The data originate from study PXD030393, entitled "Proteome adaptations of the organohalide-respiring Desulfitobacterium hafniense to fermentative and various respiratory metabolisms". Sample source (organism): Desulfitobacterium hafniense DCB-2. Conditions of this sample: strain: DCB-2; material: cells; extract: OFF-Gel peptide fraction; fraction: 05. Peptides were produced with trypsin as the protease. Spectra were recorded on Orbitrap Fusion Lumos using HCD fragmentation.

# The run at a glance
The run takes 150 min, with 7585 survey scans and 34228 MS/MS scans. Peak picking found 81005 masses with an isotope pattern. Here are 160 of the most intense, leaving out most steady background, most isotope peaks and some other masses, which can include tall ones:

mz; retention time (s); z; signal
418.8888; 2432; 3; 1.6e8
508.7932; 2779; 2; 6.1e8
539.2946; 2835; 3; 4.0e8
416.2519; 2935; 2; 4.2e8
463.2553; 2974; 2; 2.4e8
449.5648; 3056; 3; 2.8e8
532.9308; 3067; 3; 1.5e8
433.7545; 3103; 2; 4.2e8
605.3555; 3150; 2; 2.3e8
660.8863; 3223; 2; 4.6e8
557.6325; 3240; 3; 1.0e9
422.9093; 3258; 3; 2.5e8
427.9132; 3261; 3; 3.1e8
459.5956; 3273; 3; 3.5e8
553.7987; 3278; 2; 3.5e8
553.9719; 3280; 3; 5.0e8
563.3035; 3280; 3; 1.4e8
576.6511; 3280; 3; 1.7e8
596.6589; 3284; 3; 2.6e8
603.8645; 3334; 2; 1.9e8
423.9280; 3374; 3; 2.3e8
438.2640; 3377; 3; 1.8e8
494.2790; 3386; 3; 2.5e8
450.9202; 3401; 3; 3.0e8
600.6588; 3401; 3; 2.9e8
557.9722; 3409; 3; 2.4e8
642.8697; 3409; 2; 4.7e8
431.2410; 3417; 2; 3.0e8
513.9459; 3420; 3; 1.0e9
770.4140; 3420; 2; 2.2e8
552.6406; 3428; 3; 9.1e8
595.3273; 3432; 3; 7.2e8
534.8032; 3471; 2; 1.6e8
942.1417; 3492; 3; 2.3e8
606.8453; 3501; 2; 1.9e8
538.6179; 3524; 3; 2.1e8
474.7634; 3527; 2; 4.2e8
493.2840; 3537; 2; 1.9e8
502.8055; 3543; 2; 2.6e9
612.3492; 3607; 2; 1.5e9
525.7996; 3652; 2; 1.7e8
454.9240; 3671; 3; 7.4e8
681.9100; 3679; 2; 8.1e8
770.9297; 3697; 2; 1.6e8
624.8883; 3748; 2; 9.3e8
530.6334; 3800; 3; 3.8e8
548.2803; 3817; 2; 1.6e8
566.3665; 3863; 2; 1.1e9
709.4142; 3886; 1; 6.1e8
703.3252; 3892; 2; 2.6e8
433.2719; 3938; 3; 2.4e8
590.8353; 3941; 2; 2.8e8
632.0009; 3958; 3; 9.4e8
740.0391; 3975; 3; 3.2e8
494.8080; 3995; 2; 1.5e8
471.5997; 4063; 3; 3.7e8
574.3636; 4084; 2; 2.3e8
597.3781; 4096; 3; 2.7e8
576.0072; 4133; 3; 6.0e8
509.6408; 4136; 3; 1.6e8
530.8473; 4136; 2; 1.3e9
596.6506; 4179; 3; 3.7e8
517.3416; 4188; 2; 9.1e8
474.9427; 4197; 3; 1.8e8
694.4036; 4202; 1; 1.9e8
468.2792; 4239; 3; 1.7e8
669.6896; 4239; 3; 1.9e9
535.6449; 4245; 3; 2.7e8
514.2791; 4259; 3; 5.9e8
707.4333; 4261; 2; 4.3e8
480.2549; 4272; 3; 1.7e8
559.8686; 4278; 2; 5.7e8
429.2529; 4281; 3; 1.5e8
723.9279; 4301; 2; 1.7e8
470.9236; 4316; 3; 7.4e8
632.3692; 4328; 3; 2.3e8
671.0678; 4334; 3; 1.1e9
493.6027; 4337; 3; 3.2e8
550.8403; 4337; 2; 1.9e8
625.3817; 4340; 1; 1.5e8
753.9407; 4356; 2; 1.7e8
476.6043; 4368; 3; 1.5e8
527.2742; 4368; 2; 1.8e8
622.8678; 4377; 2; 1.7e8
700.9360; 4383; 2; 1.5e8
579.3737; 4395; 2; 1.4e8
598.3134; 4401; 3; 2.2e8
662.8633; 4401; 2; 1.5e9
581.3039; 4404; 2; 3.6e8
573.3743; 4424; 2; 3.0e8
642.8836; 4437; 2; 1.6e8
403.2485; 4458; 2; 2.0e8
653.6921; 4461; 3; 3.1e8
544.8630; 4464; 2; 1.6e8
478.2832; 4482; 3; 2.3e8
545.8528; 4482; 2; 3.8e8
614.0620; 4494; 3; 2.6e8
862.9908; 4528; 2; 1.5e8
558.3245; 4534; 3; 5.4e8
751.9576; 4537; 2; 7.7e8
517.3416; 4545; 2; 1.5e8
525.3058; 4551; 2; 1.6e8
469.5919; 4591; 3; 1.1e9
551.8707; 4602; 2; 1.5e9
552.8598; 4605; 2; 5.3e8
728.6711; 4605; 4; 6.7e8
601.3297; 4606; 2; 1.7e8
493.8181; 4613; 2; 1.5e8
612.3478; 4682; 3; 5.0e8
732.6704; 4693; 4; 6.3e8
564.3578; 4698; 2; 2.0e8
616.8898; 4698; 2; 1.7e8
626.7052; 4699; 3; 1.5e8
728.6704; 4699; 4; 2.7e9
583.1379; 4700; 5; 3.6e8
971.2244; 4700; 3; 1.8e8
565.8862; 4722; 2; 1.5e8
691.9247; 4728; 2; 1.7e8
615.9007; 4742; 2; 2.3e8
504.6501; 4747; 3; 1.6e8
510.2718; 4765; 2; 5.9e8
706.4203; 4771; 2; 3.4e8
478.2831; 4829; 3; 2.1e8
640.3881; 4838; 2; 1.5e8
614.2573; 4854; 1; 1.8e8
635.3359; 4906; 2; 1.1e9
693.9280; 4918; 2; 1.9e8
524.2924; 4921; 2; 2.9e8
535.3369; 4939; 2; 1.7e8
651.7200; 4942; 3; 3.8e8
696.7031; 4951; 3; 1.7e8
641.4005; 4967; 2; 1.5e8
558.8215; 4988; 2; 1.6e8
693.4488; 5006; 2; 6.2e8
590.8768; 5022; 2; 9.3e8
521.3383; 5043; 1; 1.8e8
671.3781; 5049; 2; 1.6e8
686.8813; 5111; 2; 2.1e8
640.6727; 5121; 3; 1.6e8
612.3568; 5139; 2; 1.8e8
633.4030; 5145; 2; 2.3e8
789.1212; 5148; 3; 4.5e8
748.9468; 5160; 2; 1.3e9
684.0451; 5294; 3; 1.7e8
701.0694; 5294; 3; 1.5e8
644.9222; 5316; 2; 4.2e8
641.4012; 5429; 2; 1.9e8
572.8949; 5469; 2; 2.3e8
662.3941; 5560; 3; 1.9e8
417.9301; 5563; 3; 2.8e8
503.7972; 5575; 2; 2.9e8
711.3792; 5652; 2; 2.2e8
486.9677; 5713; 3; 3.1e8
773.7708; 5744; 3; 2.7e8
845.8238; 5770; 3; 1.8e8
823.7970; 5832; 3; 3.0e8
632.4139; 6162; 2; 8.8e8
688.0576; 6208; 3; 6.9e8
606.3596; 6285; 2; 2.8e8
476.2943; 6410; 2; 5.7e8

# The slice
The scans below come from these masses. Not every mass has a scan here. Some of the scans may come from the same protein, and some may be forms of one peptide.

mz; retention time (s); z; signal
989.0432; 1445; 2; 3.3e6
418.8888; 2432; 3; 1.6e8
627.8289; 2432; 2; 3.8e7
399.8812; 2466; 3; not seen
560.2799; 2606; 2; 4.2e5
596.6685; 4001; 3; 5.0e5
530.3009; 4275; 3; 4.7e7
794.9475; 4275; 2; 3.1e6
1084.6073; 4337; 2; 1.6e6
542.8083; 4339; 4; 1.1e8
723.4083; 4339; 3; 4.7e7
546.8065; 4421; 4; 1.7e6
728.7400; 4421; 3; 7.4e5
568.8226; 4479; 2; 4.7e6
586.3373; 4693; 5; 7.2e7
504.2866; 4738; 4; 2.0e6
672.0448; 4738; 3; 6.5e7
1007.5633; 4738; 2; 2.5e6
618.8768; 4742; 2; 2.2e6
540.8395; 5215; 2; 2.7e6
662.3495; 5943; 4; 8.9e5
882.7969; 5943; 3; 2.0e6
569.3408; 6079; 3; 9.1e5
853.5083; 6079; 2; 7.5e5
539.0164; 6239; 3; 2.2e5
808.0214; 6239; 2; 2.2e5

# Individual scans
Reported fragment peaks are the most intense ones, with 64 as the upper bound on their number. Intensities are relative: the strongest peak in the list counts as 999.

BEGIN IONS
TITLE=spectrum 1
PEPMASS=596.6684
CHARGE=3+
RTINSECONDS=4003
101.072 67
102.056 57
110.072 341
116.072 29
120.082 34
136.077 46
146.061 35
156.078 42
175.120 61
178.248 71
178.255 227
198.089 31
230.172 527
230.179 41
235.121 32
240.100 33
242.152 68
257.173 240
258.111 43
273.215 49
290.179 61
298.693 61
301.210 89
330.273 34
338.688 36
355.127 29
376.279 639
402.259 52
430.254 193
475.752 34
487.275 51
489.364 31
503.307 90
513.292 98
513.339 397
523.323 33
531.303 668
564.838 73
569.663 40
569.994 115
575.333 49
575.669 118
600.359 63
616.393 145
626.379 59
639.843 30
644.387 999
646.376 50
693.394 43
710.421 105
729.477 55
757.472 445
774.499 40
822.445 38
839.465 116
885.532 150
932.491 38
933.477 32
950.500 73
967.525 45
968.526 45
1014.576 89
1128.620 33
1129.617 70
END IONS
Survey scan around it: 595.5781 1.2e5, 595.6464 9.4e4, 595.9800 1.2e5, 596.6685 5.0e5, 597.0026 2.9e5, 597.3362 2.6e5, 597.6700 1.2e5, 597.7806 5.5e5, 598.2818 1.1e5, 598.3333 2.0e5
Labelled peaks: y1 +K[TMT6plex] (376.28), y2 +H (513.34), y2++ (257.17), b1 +[TMT6plex]-A (301.21), b2 +Q[Deamidated] (430.25), b3 +T (531.30), b4 +I (644.39), b5 +I (757.47), b6 +Q (885.53), b7 +E (1014.58), b8 +N (1128.62), y4-CH4SO (710.42), y5-CH4SO (839.47), y6-CH4SO (967.53), b3-H2O (513.29), b4-H2O (626.38), a1 (273.22), a2 (402.26), a3 (503.31), a4 (616.39), a5 (729.48), precursor-CH4SO+++ (575.33), int(QE-H2O) (240.10), int(IQ) (242.15), int(QE) (258.11), imm Q (101.07), imm E (102.06), imm H (110.07), whole tag (230.17), y6-CH4SO M+1 (968.53)
Candidates:
  [TMT6plex]-AQ[Deamidated]TIIQENM[Oxidation]HK[TMT6plex] (0.99)

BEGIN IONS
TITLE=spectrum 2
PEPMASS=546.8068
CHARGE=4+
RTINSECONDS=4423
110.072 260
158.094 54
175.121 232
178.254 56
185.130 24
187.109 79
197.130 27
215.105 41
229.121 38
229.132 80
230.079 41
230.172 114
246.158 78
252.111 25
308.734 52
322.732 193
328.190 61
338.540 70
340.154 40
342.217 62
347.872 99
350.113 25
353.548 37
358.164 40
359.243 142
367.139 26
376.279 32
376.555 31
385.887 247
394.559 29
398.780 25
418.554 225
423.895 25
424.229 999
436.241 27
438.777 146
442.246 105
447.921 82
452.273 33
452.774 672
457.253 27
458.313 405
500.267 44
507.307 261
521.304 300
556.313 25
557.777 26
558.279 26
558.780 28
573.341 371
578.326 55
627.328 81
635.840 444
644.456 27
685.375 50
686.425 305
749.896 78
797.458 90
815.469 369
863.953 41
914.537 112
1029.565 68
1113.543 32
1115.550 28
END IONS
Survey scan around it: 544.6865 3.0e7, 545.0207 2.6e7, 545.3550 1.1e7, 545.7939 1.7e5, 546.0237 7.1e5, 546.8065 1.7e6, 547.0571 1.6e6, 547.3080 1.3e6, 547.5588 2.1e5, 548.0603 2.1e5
Labelled peaks: y1 +R (175.12), y2 +A (246.16), y3 +L (359.24), y4 +V (458.31), y5 +D (573.34), y6 +L (686.43), y7 +E (815.47), y8 +V (914.54), y9 +D (1029.57), b2 +[TMT6plex]-GK[TMT6plex] (644.46), b2++ (322.73), b4++ +PM[Dioxidation] (452.77), b5++ +H (521.30), b5+++ (347.87), b6++ +N (578.33), b6+++ (385.89), b7++ +D (635.84), b7+++ (424.23), b8++ +V (685.38), b8+++ (457.25), b9++ +E (749.90), b9+++ (500.27), b11++ +LD (863.95), y1-NH3 (158.09), y2-NH3 (229.13), y3-NH3 (342.22), y5-NH3 (556.31), y7-H2O (797.46), b7-NH3++ (627.33), int(LA) (185.13), int(DV-CO) (187.11), int(DV) (215.11), int(VE) (229.12), int(ND) (230.08), int(HN) (252.11), int(LDV) (328.19), int(ELD-H2O) (340.15), int(ELD) (358.16), int(HND) (367.14), imm H (110.07), whole tag (230.17)
Candidates:
  [TMT6plex]-GK[TMT6plex]PM[Dioxidation]HNDVELDVLAR (0.90)

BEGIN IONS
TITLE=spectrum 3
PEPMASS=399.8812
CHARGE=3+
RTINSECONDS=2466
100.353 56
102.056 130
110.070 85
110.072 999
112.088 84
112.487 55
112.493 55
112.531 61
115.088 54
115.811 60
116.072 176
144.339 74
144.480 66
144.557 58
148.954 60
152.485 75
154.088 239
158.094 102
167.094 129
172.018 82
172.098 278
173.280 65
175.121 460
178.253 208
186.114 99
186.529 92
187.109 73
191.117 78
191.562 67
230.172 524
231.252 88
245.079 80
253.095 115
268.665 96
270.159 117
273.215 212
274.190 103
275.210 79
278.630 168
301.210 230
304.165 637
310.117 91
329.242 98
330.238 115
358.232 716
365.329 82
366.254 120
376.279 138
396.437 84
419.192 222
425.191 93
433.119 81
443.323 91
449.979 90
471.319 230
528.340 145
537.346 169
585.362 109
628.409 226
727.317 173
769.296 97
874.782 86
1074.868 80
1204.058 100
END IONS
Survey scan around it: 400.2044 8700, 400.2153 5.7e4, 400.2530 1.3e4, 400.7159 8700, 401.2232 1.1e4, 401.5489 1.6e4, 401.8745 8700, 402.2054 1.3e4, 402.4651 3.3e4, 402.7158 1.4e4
Labelled peaks: y1 +R (175.12), y2 +E (304.17), y3 +D (419.19), y4++ +H (278.63), y7 +GGG (727.32), b1 +[TMT6plex]-A (301.21), b2 +G (358.23), b3 +L (471.32), b4 +G (528.34), b5 +G (585.36), y1-NH3 (158.09), a1 (273.22), a2 (330.24), a3 (443.32), int(DE) (245.08), int(HD) (253.10), int(GHD) (310.12), imm E (102.06), imm H (110.07), imm R-NH3 (112.09), whole tag (230.17)
Candidates:
  [TMT6plex]-AGLGGGHDER (0.99)

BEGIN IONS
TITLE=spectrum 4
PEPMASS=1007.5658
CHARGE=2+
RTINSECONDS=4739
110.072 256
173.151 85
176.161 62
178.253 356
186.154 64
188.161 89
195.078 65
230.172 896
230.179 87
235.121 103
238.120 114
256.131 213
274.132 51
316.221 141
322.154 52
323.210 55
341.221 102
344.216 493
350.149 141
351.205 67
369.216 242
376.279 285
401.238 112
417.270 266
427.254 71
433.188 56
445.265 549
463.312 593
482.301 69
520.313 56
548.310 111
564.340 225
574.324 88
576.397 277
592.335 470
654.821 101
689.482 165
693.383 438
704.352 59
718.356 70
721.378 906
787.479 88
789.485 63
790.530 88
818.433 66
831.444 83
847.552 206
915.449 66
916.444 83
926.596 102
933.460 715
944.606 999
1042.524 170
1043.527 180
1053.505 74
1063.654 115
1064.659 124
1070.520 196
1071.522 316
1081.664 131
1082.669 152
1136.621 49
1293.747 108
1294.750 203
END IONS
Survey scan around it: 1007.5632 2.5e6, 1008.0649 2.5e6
Labelled peaks: y1 +K[TMT6plex] (376.28), y2 +S (463.31), y3 +I (576.40), y4 +L (689.48), y5 +T (790.53), y6 +G (847.55), y7 +P (944.61), y8 +H (1081.66), y10 +PD (1293.75), b1 +[TMT6plex]-N (344.22), b2 +T (445.27), b3 +F (592.34), b4 +E (721.38), b5 +P (818.43), b6 +D (933.46), b7 +H (1070.52), y7-H2O (926.60), y8-H2O (1063.65), b2-H2O (427.25), b3-H2O (574.32), b4-NH3 (704.35), b6-H2O (915.45), a1 (316.22), a2 (417.27), a3 (564.34), a4 (693.38), a7 (1042.52), int(HP) (235.12), int(PGT-H2O) (238.12), int(PGT) (256.13), int(PDH) (350.15), int(PGTL) (369.22), int(PGTLI) (482.30), imm H (110.07), whole tag (230.17), a7 M+1 (1043.53), y8-H2O M+1 (1064.66), y8 M+1 (1082.67)
Candidates:
  [TMT6plex]-NTFEPDHPGTLISK[TMT6plex] (0.99)

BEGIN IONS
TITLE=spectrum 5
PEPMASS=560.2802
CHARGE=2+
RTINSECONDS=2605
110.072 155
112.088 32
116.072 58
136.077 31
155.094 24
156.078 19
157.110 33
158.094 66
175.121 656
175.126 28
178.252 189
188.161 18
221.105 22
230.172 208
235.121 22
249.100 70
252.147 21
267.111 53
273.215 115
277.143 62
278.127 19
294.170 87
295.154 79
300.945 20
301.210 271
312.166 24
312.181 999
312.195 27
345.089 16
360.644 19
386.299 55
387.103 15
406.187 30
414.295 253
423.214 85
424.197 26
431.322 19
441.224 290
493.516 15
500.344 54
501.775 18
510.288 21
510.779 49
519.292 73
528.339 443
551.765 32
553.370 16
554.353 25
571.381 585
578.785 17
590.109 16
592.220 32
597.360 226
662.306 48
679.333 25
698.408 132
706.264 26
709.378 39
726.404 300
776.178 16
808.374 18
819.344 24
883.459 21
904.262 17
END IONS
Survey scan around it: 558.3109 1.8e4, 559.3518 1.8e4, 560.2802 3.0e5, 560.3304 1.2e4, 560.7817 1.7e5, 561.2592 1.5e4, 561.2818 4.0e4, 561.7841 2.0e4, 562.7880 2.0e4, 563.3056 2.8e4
Labelled peaks: y1 +R (175.12), y2 +H (312.18), y3 +E (441.22), y4 +C[Trioxidation] (592.22), y5 +N (706.26), y6 +L (819.34), b1 +[TMT6plex]-A (301.21), b2 +L (414.30), b3 +N (528.34), b4 +C[Trioxidation] (679.33), b5 +E (808.37), y1-H2O (157.11), y1-NH3 (158.09), y2-H2O (294.17), y2-NH3 (295.15), y3-H2O (423.21), y3-NH3 (424.20), b4-NH3 (662.31), a1 (273.22), a2 (386.30), a3 (500.34), precursor-NH3++ (551.77), int(EH-H2O) (249.10), int(EH) (267.11), imm H (110.07), imm R-NH3 (112.09), whole tag (230.17)
Candidates:
  [TMT6plex]-ALNC[Trioxidation]EHR (0.90)

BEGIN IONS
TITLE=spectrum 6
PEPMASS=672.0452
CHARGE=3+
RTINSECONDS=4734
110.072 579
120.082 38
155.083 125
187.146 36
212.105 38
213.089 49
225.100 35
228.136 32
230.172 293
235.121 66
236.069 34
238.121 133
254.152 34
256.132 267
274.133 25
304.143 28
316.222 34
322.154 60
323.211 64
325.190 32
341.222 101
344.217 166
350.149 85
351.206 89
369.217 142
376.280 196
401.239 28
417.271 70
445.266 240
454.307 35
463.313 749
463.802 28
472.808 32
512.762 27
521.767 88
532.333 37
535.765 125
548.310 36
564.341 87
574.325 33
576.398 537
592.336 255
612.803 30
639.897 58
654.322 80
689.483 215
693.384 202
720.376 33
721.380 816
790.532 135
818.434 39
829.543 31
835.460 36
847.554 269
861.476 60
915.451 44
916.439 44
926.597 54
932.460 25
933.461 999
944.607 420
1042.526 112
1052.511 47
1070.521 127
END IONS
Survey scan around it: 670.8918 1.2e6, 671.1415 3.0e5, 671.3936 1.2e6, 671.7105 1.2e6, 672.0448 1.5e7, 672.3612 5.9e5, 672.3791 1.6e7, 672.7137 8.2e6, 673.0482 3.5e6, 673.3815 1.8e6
Same neutral mass as scan 4, in a different charge state and at about the same time. Recurring here: that scan's b7, y1, y2, y3, y4, y5, y6 and y7.
Labelled peaks: y1 +K[TMT6plex] (376.28), y2 +S (463.31), y3 +I (576.40), y4 +L (689.48), y5 +T (790.53), y6 +G (847.55), y7 +P (944.61), y7++ (472.81), b1 +[TMT6plex]-N (344.22), b2 +T (445.27), b3 +F (592.34), b4 +E (721.38), b5 +P (818.43), b6 +D (933.46), b7 +H (1070.52), b7++ (535.77), b9++ +PG (612.80), y6-H2O (829.54), y7-H2O (926.60), y7-H2O++ (463.80), y8-H2O++ (532.33), b3-H2O (574.33), b6-H2O (915.45), b6-NH3 (916.44), b7-H2O (1052.51), b10-H2O++ (654.32), a1 (316.22), a2 (417.27), a3 (564.34), a4 (693.38), a7 (1042.53), int(PG) (155.08), int(PD) (213.09), int(HP) (235.12), int(PGT-H2O) (238.12), int(PGT) (256.13), int(PDH) (350.15), int(PGTL) (369.22), imm H (110.07), imm F (120.08), whole tag (230.17)
Candidates:
  [TMT6plex]-NTFEPDHPGTLISK[TMT6plex] (0.99)

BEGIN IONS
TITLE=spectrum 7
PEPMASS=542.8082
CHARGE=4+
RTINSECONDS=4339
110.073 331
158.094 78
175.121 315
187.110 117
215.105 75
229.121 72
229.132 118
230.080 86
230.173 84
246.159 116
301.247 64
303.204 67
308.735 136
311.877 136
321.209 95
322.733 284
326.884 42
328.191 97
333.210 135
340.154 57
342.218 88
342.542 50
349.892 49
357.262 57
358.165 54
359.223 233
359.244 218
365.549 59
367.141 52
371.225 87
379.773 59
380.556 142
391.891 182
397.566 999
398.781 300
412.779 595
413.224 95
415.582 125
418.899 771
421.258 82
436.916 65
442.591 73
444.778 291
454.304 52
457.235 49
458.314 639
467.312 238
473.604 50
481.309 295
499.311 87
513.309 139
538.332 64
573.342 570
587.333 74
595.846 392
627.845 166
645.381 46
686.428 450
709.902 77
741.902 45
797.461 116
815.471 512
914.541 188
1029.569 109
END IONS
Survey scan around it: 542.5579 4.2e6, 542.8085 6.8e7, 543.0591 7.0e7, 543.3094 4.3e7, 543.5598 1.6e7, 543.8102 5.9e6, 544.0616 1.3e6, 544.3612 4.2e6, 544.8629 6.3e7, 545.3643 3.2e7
Against scan 2, this peptide measures about 15.99 Da lighter. Recurring here: that scan's y2, y3, y4, y5, y6, y7, y8 and y9. Moved by the same mass, divided by the ion's charge: scan 2's b4++ to 444.78, b5++ to 513.31, b5+++ to 342.54, b6+++ to 380.56, b7++ to 627.85.
Labelled peaks: y1 +R (175.12), y2 +A (246.16), y3 +L (359.24), y4 +V (458.31), y5 +D (573.34), y6 +L (686.43), y7 +E (815.47), y8 +V (914.54), y9 +D (1029.57), b2++ +[TMT6plex]-GK[TMT6plex] (322.73), b4++ +PM[Oxidation] (444.78), b5++ +H (513.31), b5+++ (342.54), b6+++ +N (380.56), b7++ +D (627.85), b7+++ (418.90), b9++ +VE (741.90), y1-NH3 (158.09), y2-NH3 (229.13), y3-NH3 (342.22), y7-H2O (797.46), int(DV-CO) (187.11), int(DV) (215.11), int(VE) (229.12), int(ND) (230.08), int(LDV) (328.19), int(ELD-H2O) (340.15), int(ELD) (358.17), int(HND) (367.14), int(DVEL) (457.24), imm H (110.07), whole tag (230.17)
Candidates:
  [TMT6plex]-GK[TMT6plex]PM[Oxidation]HNDVELDVLAR (0.99)

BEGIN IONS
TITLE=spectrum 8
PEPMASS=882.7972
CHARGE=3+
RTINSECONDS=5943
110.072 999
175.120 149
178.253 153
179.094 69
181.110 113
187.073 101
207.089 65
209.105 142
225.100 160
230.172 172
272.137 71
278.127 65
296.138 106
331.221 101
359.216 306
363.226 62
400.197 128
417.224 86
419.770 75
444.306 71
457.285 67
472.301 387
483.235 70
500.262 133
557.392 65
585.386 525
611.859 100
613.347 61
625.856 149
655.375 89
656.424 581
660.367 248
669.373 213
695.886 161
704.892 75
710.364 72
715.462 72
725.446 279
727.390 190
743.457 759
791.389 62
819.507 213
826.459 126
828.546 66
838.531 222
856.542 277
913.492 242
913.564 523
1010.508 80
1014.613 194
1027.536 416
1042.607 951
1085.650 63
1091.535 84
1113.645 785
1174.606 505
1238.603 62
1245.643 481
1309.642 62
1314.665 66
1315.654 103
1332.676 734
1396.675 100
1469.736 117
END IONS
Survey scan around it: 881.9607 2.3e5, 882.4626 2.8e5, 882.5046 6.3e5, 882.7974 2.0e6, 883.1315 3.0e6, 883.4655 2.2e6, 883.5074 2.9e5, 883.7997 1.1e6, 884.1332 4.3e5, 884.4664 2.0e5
Labelled peaks: y1 +R (175.12), y3 +QN (417.22), y6 +NIM[Oxidation] (791.39), y9 +NSV (1091.54), y10 +F (1238.60), y11 +A (1309.64), y12 +S (1396.68), b1 +[TMT6plex]-E (359.22), b2 +L (472.30), b3 +L (585.39), b4 +A (656.42), b5 +S (743.46), b6 +L (856.54), b7 +G (913.56), b8 +E (1042.61), b9 +A (1113.65), b10++ +H (625.86), b11++ +S (669.37), b12++ +A (704.89), y2-NH3 (272.14), y3-NH3 (400.20), y4-CH4SO (500.26), y5-CH4SO (613.35), y6-CH4SO (727.39), y7-CH4SO (826.46), y8-CH4SO (913.49), y9-CH4SO (1027.54), y10-CH4SO (1174.61), y11-CH4SO (1245.64), y12-CH4SO (1332.68), y13-CH4SO (1469.74), b5-H2O (725.45), b6-H2O (838.53), b11-H2O++ (660.37), b12-H2O++ (695.89), a1 (331.22), a2 (444.31), a3 (557.39), a5 (715.46), a6 (828.55), a8 (1014.61), a9 (1085.65), int(AH-CO) (181.11), int(GE) (187.07), int(HS-H2O) (207.09), int(AH) (209.11), int(HS) (225.10), int(AHS-H2O) (278.13), int(AHS) (296.14), imm H (110.07), whole tag (230.17)
Candidates:
  [TMT6plex]-ELLASLGEAHSAFNSVNIM[Oxidation]QNR (0.99)

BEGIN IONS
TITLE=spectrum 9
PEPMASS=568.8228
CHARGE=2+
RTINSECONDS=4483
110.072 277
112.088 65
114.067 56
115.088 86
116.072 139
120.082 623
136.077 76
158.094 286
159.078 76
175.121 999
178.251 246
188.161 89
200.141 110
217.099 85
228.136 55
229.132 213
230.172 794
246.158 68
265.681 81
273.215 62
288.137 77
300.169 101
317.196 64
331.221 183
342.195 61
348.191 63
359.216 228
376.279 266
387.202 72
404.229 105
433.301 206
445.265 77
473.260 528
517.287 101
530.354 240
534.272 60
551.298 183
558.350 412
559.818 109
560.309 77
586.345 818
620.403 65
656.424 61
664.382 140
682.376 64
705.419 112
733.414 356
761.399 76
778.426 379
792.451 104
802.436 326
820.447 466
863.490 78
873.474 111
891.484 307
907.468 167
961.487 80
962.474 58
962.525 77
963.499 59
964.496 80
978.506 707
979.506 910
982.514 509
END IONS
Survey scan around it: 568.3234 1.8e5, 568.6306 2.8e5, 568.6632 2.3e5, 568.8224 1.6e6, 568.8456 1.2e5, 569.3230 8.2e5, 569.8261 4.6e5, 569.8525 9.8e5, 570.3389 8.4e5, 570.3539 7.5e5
Labelled peaks: y1 +R (175.12), y2 +A (246.16), y3 +A (317.20), y4 +S (404.23), y5 +F (551.30), y6 +I (664.38), y7 +N (778.43), b1 +[TMT6plex]-E (359.22), b2 +N (473.26), b3 +I (586.35), b4 +F (733.41), b5 +S (820.45), b6 +A (891.48), b7 +A (962.53), y1-NH3 (158.09), y2-NH3 (229.13), y3-NH3 (300.17), y4-NH3 (387.20), y5-NH3 (534.27), y7-NH3 (761.40), b5-H2O (802.44), b6-H2O (873.47), a1 (331.22), a2 (445.27), a3 (558.35), a4 (705.42), a5 (792.45), a6 (863.49), precursor-H2O++ (559.82), precursor-NH3++ (560.31), int(SA) (159.08), int(NI-CO) (200.14), int(NI) (228.14), imm R-NH3 (112.09), imm F (120.08), whole tag (230.17)
Candidates:
  [TMT6plex]-ENIFSAAR (0.99)

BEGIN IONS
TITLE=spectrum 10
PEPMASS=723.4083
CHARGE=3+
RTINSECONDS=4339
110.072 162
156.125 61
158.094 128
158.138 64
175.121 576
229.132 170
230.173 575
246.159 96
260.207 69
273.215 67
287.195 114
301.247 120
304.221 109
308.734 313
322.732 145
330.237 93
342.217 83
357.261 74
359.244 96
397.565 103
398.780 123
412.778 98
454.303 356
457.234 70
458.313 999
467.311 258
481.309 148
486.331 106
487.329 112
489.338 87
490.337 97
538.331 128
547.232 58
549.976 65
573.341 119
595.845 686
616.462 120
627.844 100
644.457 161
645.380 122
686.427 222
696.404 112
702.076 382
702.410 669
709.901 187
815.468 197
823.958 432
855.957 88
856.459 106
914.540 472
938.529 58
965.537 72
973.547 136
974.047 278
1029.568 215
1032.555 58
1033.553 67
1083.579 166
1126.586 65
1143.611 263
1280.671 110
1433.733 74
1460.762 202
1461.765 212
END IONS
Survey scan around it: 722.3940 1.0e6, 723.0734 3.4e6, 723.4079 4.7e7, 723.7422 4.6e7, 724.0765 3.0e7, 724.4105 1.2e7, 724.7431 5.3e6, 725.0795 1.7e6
Same neutral mass as scan 7, in a different charge state and at about the same time. The peaks in common include that scan's y2, y3, y4, y5, y6, y7, y8 and y9.
Labelled peaks: y1 +R (175.12), y2 +A (246.16), y3 +L (359.24), y4 +V (458.31), y5 +D (573.34), y6 +L (686.43), y7 +E (815.47), y8 +V (914.54), y9 +D (1029.57), y10 +N (1143.61), y11 +H (1280.67), b1 +[TMT6plex]-G (287.20), b2 +K[TMT6plex] (644.46), b2++ (322.73), b7++ (627.84), b11++ (855.96), y1-NH3 (158.09), y2-NH3 (229.13), y3-NH3 (342.22), y10-NH3 (1126.59), y13-CH4SO (1460.76), a2 (616.46), precursor-CH4SO+++ (702.08), int(DVEL) (457.23), imm H (110.07), whole tag (230.17), precursor-CH4SO+++ M+1 (702.41), b11++ M+1 (856.46), y13-CH4SO M+1 (1461.77)
Candidates:
  [TMT6plex]-GK[TMT6plex]PM[Oxidation]HNDVELDVLAR (0.99)

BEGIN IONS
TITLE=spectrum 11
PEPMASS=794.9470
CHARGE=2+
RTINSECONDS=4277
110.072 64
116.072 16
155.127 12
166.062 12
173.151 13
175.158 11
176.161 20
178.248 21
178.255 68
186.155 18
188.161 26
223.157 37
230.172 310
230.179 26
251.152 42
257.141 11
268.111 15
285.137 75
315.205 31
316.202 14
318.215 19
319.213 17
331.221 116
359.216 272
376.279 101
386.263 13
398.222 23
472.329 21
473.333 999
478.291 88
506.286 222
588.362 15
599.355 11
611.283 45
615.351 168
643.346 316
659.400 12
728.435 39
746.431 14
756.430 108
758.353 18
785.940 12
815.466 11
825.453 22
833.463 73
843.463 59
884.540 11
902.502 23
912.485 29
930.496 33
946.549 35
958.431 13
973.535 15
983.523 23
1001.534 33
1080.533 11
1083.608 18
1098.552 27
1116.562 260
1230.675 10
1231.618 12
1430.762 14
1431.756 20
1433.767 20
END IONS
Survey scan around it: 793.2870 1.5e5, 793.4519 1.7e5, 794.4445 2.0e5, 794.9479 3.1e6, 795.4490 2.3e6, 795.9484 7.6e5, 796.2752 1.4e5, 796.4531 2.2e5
Labelled peaks: y1 +K[TMT6plex] (376.28), y2 +P (473.33), y3 +D (588.36), y4 +A (659.40), y5 +S (746.43), y6 +S (833.46), y7 +L (946.55), y8 +H (1083.61), y9 +F (1230.68), b1 +[TMT6plex]-E (359.22), b2 +F (506.29), b3 +H (643.35), b4 +L (756.43), b5 +S (843.46), b6 +S (930.50), b7 +A (1001.53), b8 +D (1116.56), b5-H2O (825.45), b6-H2O (912.49), b7-H2O (983.52), b8-H2O (1098.55), a1 (331.22), a2 (478.29), a3 (615.35), a4 (728.44), a5 (815.47), a6 (902.50), a7 (973.54), precursor-H2O++ (785.94), int(HL-CO) (223.16), int(HL) (251.15), int(FH-CO) (257.14), int(FH) (285.14), int(FHL) (398.22), imm H (110.07), whole tag (230.17)
Candidates:
  [TMT6plex]-EFHLSSADPK[TMT6plex] (0.99)

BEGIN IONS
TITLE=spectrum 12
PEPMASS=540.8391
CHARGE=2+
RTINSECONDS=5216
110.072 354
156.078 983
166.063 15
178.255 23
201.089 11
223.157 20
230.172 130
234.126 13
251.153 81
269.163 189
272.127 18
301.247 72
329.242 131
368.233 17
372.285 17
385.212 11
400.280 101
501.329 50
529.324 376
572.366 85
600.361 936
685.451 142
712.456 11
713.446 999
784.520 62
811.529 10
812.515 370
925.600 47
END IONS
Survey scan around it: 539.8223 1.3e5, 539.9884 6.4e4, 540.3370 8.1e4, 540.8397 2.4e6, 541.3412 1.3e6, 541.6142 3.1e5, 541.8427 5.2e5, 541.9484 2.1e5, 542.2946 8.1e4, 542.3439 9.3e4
Labelled peaks: y1 +H (156.08), y2 +L (269.16), y3 +V (368.23), b1 +[TMT6plex]-V (329.24), b2 +A (400.28), b3 +E (529.32), b4 +A (600.36), b5 +L (713.45), b6 +V (812.52), b7 +L (925.60), y2-H2O (251.15), a1 (301.25), a2 (372.29), a3 (501.33), a4 (572.37), a5 (685.45), a6 (784.52), int(AE) (201.09), int(AEA) (272.13), int(AEAL) (385.21), imm H (110.07), whole tag (230.17)
Candidates:
  [TMT6plex]-VAEALVLH (0.99)

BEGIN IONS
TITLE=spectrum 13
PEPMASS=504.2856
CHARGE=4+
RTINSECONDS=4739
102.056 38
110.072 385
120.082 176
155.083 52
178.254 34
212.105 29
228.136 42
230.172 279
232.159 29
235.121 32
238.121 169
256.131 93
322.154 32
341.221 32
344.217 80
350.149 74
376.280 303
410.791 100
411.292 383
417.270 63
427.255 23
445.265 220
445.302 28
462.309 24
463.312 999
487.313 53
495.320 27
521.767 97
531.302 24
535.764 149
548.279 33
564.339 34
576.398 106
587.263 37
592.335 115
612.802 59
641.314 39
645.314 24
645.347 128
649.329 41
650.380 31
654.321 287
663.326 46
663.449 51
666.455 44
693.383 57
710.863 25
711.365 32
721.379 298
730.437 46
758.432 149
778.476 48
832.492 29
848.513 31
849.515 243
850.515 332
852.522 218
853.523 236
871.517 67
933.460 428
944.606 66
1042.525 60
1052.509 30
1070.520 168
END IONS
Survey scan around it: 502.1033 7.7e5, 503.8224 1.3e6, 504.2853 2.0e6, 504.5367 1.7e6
Same neutral mass as scan 6, at another charge and at about the same time. Shared peaks include scan 6's b6, b7, b7++, b9++, y1, y2, y3 and y7.
Labelled peaks: y1 +K[TMT6plex] (376.28), y2 +S (463.31), y2++ (232.16), y3 +I (576.40), y7 (944.61), b1 +[TMT6plex]-N (344.22), b2 +T (445.27), b3 +F (592.34), b4 +E (721.38), b6 +PD (933.46), b7 +H (1070.52), b7++ (535.76), b9++ +PG (612.80), b10++ +T (663.33), y2-H2O (445.30), b2-H2O (427.26), b7-H2O (1052.51), b10-H2O++ (654.32), b11-H2O++ (710.86), a2 (417.27), a3 (564.34), a4 (693.38), a7 (1042.53), int(PG) (155.08), int(HP) (235.12), int(PGT-H2O) (238.12), int(PGT) (256.13), int(PDH) (350.15), imm E (102.06), imm H (110.07), imm F (120.08), whole tag (230.17), b11-H2O++ M+1 (711.37)
Candidates:
  [TMT6plex]-NTFEPDHPGTLISK[TMT6plex] (0.99)

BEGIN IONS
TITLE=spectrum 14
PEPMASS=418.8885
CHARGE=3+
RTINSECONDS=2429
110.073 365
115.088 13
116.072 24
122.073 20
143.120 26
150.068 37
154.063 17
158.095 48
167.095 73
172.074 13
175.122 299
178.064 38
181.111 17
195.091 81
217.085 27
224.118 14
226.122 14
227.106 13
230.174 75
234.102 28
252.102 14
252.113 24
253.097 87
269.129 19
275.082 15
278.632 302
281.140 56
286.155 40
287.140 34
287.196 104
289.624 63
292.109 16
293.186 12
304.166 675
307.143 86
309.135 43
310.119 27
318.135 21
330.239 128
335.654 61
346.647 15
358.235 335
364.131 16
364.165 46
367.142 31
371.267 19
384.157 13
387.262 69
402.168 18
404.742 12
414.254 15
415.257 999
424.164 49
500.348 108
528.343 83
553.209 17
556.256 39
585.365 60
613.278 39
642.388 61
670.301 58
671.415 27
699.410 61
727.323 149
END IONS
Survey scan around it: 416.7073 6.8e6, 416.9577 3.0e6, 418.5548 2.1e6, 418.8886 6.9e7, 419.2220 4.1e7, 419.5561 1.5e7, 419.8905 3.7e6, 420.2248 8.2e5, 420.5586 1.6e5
Relative to scan 3, this peptide measures about 57.02 Da heavier. The peaks in common include scan 3's y1, y2, y4++ and y7. Moved by the same mass: that scan's b1 to 358.24 (b2 here), b2 to 415.26 (b3 here), b3 to 528.34 (b4 here), b4 to 585.37 (b5 here), b5 to 642.39 (b6 here).
Labelled peaks: y1 +R (175.12), y2 +E (304.17), y4 +HD (556.26), y4++ (278.63), y5 +G (613.28), y5++ (307.14), y6 +G (670.30), y6++ (335.65), y7 +G (727.32), y7++ (364.17), b1 +[TMT6plex]-G (287.20), b2 +A (358.24), b3 +G (415.26), b4 +L (528.34), b5 +G (585.37), b6 +G (642.39), b7 +G (699.41), y1-NH3 (158.10), y2-H2O (286.16), y2-NH3 (287.14), y3-NH3 (402.17), a2 (330.24), a3 (387.26), a4 (500.35), a7 (671.42), int(GH-CO) (167.10), int(GGG) (172.07), int(GH) (195.09), int(GGH) (252.11), int(HD) (253.10), int(GGGH) (309.14), int(GHD) (310.12), int(GGHD) (367.14), imm H (110.07), whole tag (230.17)
Candidates:
  [TMT6plex]-GAGLGGGHDER (0.99)

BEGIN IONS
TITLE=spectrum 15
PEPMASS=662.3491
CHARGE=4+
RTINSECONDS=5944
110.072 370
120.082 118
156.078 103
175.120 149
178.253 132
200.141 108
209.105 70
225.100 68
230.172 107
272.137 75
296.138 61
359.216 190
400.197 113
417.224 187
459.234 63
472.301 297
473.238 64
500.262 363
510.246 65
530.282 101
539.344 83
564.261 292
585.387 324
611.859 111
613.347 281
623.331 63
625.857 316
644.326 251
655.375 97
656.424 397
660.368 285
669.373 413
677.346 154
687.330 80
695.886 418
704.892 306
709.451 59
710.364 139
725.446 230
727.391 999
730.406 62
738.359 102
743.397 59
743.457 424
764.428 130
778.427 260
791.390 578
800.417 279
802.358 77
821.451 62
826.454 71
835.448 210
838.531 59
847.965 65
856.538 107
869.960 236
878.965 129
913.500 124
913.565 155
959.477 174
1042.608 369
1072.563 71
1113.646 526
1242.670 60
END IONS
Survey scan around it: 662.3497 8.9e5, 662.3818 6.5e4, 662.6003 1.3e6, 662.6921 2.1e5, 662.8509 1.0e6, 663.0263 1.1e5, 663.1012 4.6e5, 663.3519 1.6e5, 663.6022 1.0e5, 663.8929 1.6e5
The same neutral mass as scan 8, at another charge and at about the same time. Shared peaks include that scan's b8, b9, b10++, b11++, b12++, y1, y3 and y6.
Labelled peaks: y1 +R (175.12), y3 +QN (417.22), y4 +M[Oxidation] (564.26), y5 +I (677.35), y6 +N (791.39), b1 +[TMT6plex]-E (359.22), b2 +L (472.30), b3 +L (585.39), b4 +A (656.42), b5 +S (743.46), b6 +L (856.54), b7 +G (913.57), b8 +E (1042.61), b9 +A (1113.65), b10++ +H (625.86), b11++ +S (669.37), b12++ +A (704.89), b13++ +F (778.43), b14++ +N (835.45), b15++ +S (878.97), y2-NH3 (272.14), y3-NH3 (400.20), y4-CH4SO (500.26), y5-CH4SO (613.35), y6-CH4SO (727.39), y8-CH4SO (913.50), y8-H2O (959.48), b5-H2O (725.45), b6-H2O (838.53), b11-H2O++ (660.37), b12-H2O++ (695.89), b15-H2O++ (869.96), int(AH) (209.11), int(HS) (225.10), int(AHS) (296.14), imm H (110.07), imm F (120.08), whole tag (230.17)
Candidates:
  [TMT6plex]-ELLASLGEAHSAFNSVNIM[Oxidation]QNR (0.99)

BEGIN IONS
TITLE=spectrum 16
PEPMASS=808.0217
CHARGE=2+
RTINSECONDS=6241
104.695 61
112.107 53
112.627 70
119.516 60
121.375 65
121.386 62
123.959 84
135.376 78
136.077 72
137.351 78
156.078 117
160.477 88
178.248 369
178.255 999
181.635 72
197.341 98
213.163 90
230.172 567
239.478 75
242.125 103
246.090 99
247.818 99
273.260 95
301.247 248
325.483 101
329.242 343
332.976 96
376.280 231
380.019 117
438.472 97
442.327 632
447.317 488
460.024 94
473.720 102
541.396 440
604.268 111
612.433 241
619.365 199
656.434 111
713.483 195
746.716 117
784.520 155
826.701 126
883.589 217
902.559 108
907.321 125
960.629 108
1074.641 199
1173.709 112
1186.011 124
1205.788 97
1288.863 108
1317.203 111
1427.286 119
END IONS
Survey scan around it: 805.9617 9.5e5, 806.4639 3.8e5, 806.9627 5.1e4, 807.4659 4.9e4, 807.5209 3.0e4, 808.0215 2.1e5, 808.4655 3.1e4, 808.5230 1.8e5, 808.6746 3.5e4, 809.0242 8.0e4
Labelled peaks: y1 +K[TMT6plex] (376.28), y2 +A (447.32), y4 +GD (619.37), y7 +AVL (902.56), y9 +AT (1074.64), y10 +V (1173.71), b1 +[TMT6plex]-V (329.24), b2 +L (442.33), b3 +V (541.40), b4 +A (612.43), b5 +T (713.48), b6 +A (784.52), b7 +V (883.59), a1 (301.25), int(LV) (213.16), whole tag (230.17)
Candidates:
  [TMT6plex]-VLVATAVLGDAK[TMT6plex] (0.99)

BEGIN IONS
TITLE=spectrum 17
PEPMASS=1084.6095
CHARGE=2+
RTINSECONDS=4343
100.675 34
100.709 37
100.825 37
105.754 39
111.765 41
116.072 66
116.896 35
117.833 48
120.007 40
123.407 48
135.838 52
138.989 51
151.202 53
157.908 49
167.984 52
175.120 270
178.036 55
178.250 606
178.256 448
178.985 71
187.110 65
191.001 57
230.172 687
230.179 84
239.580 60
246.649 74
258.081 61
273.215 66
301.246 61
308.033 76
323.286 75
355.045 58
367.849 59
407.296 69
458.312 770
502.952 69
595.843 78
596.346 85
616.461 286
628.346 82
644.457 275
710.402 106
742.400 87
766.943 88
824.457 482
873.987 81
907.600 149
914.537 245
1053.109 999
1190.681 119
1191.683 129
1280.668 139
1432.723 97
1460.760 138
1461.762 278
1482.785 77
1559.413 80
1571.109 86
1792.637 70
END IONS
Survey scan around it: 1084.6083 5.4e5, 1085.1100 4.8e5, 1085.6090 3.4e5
Same neutral mass as scan 7, in a different charge state and at about the same time. The peaks in common include scan 7's y1, y4 and y8.
Labelled peaks: y1 +R (175.12), y4 +VLA (458.31), y8 (914.54), y11 +HND (1280.67), b2 +[TMT6plex]-GK[TMT6plex] (644.46), b9 (1482.79), y13-CH4SO (1460.76), b7-CH4SO (1190.68), a2 (616.46), whole tag (230.17), b7-CH4SO M+1 (1191.68)
Candidates:
  [TMT6plex]-GK[TMT6plex]PM[Oxidation]HNDVELDVLAR (0.90)

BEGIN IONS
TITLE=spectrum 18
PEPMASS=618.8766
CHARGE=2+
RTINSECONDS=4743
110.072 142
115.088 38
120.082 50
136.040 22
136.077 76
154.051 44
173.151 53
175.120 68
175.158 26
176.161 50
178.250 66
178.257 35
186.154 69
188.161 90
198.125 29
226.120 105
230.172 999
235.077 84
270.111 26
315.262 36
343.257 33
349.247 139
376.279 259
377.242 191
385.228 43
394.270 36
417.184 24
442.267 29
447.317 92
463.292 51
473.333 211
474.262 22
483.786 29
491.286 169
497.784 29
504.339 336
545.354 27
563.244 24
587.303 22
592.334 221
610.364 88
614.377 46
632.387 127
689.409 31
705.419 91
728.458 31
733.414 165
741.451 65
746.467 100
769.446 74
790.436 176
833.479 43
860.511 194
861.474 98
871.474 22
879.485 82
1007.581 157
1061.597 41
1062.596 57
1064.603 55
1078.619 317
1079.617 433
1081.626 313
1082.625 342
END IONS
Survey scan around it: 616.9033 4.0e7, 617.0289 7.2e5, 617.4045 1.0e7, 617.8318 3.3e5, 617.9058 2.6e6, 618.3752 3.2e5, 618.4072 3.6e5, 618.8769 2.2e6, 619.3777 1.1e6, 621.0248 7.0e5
Labelled peaks: y1 +K[TMT6plex] (376.28), y2 +A (447.32), y3 +G (504.34), y5 +EL (746.47), y6 +N (860.51), b1 +[TMT6plex]-F (377.24), b2 +N (491.29), b4 +EL (733.41), b5 +G (790.44), b6 +A (861.47), y5-H2O (728.46), b2-NH3 (474.26), a1 (349.25), a2 (463.29), a3 (592.33), a4 (705.42), a6 (833.48), precursor-NH3++ (610.36), imm F (120.08), whole tag (230.17)
Candidates:
  [TMT6plex]-FNELGAK[TMT6plex] (0.60)
  something unlisted (0.40)

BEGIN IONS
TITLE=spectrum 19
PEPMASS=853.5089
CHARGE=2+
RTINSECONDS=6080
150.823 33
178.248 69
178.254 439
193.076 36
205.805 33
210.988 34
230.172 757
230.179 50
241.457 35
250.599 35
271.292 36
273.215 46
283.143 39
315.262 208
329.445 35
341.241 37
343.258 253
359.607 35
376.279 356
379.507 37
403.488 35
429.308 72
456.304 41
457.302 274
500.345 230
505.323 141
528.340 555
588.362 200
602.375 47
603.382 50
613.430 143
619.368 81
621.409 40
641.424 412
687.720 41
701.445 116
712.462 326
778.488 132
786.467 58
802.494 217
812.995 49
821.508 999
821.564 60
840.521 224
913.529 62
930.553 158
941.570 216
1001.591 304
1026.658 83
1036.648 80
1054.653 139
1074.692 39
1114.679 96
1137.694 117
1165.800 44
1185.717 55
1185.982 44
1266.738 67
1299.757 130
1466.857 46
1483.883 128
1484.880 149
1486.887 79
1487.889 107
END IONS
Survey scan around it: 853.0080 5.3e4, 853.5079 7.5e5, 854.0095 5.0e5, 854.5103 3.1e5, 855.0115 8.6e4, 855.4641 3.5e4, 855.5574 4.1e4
Labelled peaks: y1 +K[TMT6plex] (376.28), y2 +E (505.32), b1 +[TMT6plex]-L (343.26), b2 +N (457.30), b3 +A (528.34), b4 +I (641.42), b5 +A (712.46), b6 +Q (840.52), b7 +T (941.57), b8 +L (1054.65), y3-CH4SO (588.36), y4-CH4SO (701.45), y5-CH4SO (802.49), y6-CH4SO (930.55), y7-CH4SO (1001.59), y8-CH4SO (1114.68), y9-CH4SO (1185.72), y10-CH4SO (1299.76), b8-H2O (1036.65), b9-CH4SO (1137.69), b10-CH4SO (1266.74), a1 (315.26), a2 (429.31), a3 (500.35), a4 (613.43), a8 (1026.66), precursor-CH4SO++ (821.51), whole tag (230.17)
Candidates:
  [TMT6plex]-LNAIAQTLM[Oxidation]EK[TMT6plex] (0.99)

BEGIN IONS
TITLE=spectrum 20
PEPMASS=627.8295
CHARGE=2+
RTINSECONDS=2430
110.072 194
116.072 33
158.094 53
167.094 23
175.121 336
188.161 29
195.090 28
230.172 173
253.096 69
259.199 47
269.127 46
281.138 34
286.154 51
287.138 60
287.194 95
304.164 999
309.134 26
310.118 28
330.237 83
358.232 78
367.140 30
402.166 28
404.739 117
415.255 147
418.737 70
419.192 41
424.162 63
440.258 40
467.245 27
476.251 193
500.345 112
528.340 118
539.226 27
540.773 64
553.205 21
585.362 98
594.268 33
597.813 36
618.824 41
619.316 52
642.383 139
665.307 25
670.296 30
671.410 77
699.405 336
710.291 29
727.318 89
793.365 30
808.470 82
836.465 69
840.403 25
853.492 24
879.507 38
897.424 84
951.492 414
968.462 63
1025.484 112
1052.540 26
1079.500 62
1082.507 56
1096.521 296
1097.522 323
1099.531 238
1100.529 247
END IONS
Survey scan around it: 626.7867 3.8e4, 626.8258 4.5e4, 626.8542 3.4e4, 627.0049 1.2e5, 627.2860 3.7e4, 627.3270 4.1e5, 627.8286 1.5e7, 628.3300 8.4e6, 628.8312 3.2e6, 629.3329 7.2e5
Same neutral mass as scan 14, at another charge and at about the same time. The peaks in common include that scan's b4, b5, b6, b7, y1, y2, y6 and y7.
Labelled peaks: y1 +R (175.12), y2 +E (304.16), y3 +D (419.19), y6 +GGH (670.30), y7 +G (727.32), y8 +L (840.40), y9 +G (897.42), y10 +A (968.46), b1 +[TMT6plex]-G (287.19), b2 +A (358.23), b3 +G (415.26), b4 +L (528.34), b5 +G (585.36), b6 +G (642.38), b7 +G (699.41), b8 +H (836.47), b8++ (418.74), b9 +D (951.49), b9++ (476.25), b10++ +E (540.77), y1-NH3 (158.09), y2-H2O (286.15), y2-NH3 (287.14), y3-NH3 (402.17), y4-NH3 (539.23), y7-NH3 (710.29), b9-H2O++ (467.25), a1 (259.20), a2 (330.24), a4 (500.35), a7 (671.41), a8 (808.47), precursor-H2O++ (618.82), precursor-NH3++ (619.32), int(GH-CO) (167.09), int(GH) (195.09), int(HD) (253.10), int(GGGH) (309.13), int(GHD) (310.12), int(GGHD) (367.14), imm H (110.07), whole tag (230.17)
Candidates:
  [TMT6plex]-GAGLGGGHDER (0.99)

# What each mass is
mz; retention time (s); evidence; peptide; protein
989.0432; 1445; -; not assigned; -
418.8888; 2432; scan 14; [TMT6plex]-GAGLGGGHDER; ftsH
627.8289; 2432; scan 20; [TMT6plex]-GAGLGGGHDER; ftsH
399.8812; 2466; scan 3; [TMT6plex]-AGLGGGHDER; ftsH
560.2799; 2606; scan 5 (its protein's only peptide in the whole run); [TMT6plex]-ALNC[Trioxidation]EHR; DNA-directed DNA polymerase (B8FY14) (rests on one peptide)
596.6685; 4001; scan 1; [TMT6plex]-AQ[Deamidated]TIIQENM[Oxidation]HK[TMT6plex]; ftsH
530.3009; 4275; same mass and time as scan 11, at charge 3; [TMT6plex]-EFHLSSADPK[TMT6plex]; aspartate kinase (B8G1K9)
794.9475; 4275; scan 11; [TMT6plex]-EFHLSSADPK[TMT6plex]; aspartate kinase (B8G1K9)
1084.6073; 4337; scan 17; [TMT6plex]-GK[TMT6plex]PM[Oxidation]HNDVELDVLAR; ftsH
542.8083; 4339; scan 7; [TMT6plex]-GK[TMT6plex]PM[Oxidation]HNDVELDVLAR; ftsH
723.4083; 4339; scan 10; [TMT6plex]-GK[TMT6plex]PM[Oxidation]HNDVELDVLAR; ftsH
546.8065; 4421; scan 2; [TMT6plex]-GK[TMT6plex]PM[Dioxidation]HNDVELDVLAR; ftsH
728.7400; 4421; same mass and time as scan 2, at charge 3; [TMT6plex]-GK[TMT6plex]PM[Dioxidation]HNDVELDVLAR; ftsH
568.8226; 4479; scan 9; [TMT6plex]-ENIFSAAR; aspartate kinase (B8G1K9)
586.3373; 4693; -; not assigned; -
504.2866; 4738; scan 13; [TMT6plex]-NTFEPDHPGTLISK[TMT6plex]; aspartate kinase (B8G1K9)
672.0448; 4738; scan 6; [TMT6plex]-NTFEPDHPGTLISK[TMT6plex]; aspartate kinase (B8G1K9)
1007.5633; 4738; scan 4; [TMT6plex]-NTFEPDHPGTLISK[TMT6plex]; aspartate kinase (B8G1K9)
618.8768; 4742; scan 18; [TMT6plex]-FNELGAK[TMT6plex] (uncertain); ftsH, if the peptide is right
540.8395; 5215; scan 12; [TMT6plex]-VAEALVLH; ftsH
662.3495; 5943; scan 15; [TMT6plex]-ELLASLGEAHSAFNSVNIM[Oxidation]QNR; aspartate kinase (B8G1K9)
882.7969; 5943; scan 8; [TMT6plex]-ELLASLGEAHSAFNSVNIM[Oxidation]QNR; aspartate kinase (B8G1K9)
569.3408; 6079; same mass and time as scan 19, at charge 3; [TMT6plex]-LNAIAQTLM[Oxidation]EK[TMT6plex]; ftsH
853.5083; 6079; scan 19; [TMT6plex]-LNAIAQTLM[Oxidation]EK[TMT6plex]; ftsH
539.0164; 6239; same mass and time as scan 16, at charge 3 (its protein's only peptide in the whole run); [TMT6plex]-VLVATAVLGDAK[TMT6plex]; Nickel import system ATP-binding protein NikD (B8G213) (rests on one peptide)
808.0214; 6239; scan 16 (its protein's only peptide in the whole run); [TMT6plex]-VLVATAVLGDAK[TMT6plex]; Nickel import system ATP-binding protein NikD (B8G213) (rests on one peptide)

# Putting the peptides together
- Scans 1, 2, 3, 7, 10, 12, 14, 17, 19 and 20: 6 peptides of ATP-dependent zinc metalloprotease FtsH (ftsH, B8FZD0). These scans cover residues 266-276, 342-356, 479-486 and 563-584 of its 657 residues. Scan 18 may belong here too.
- Scans 4, 6, 8, 9, 11, 13 and 15: 4 peptides of aspartate kinase (Dhaf_3243, B8G1K9). These scans cover residues 128-157, 237-246 and 294-307 of its 460 residues.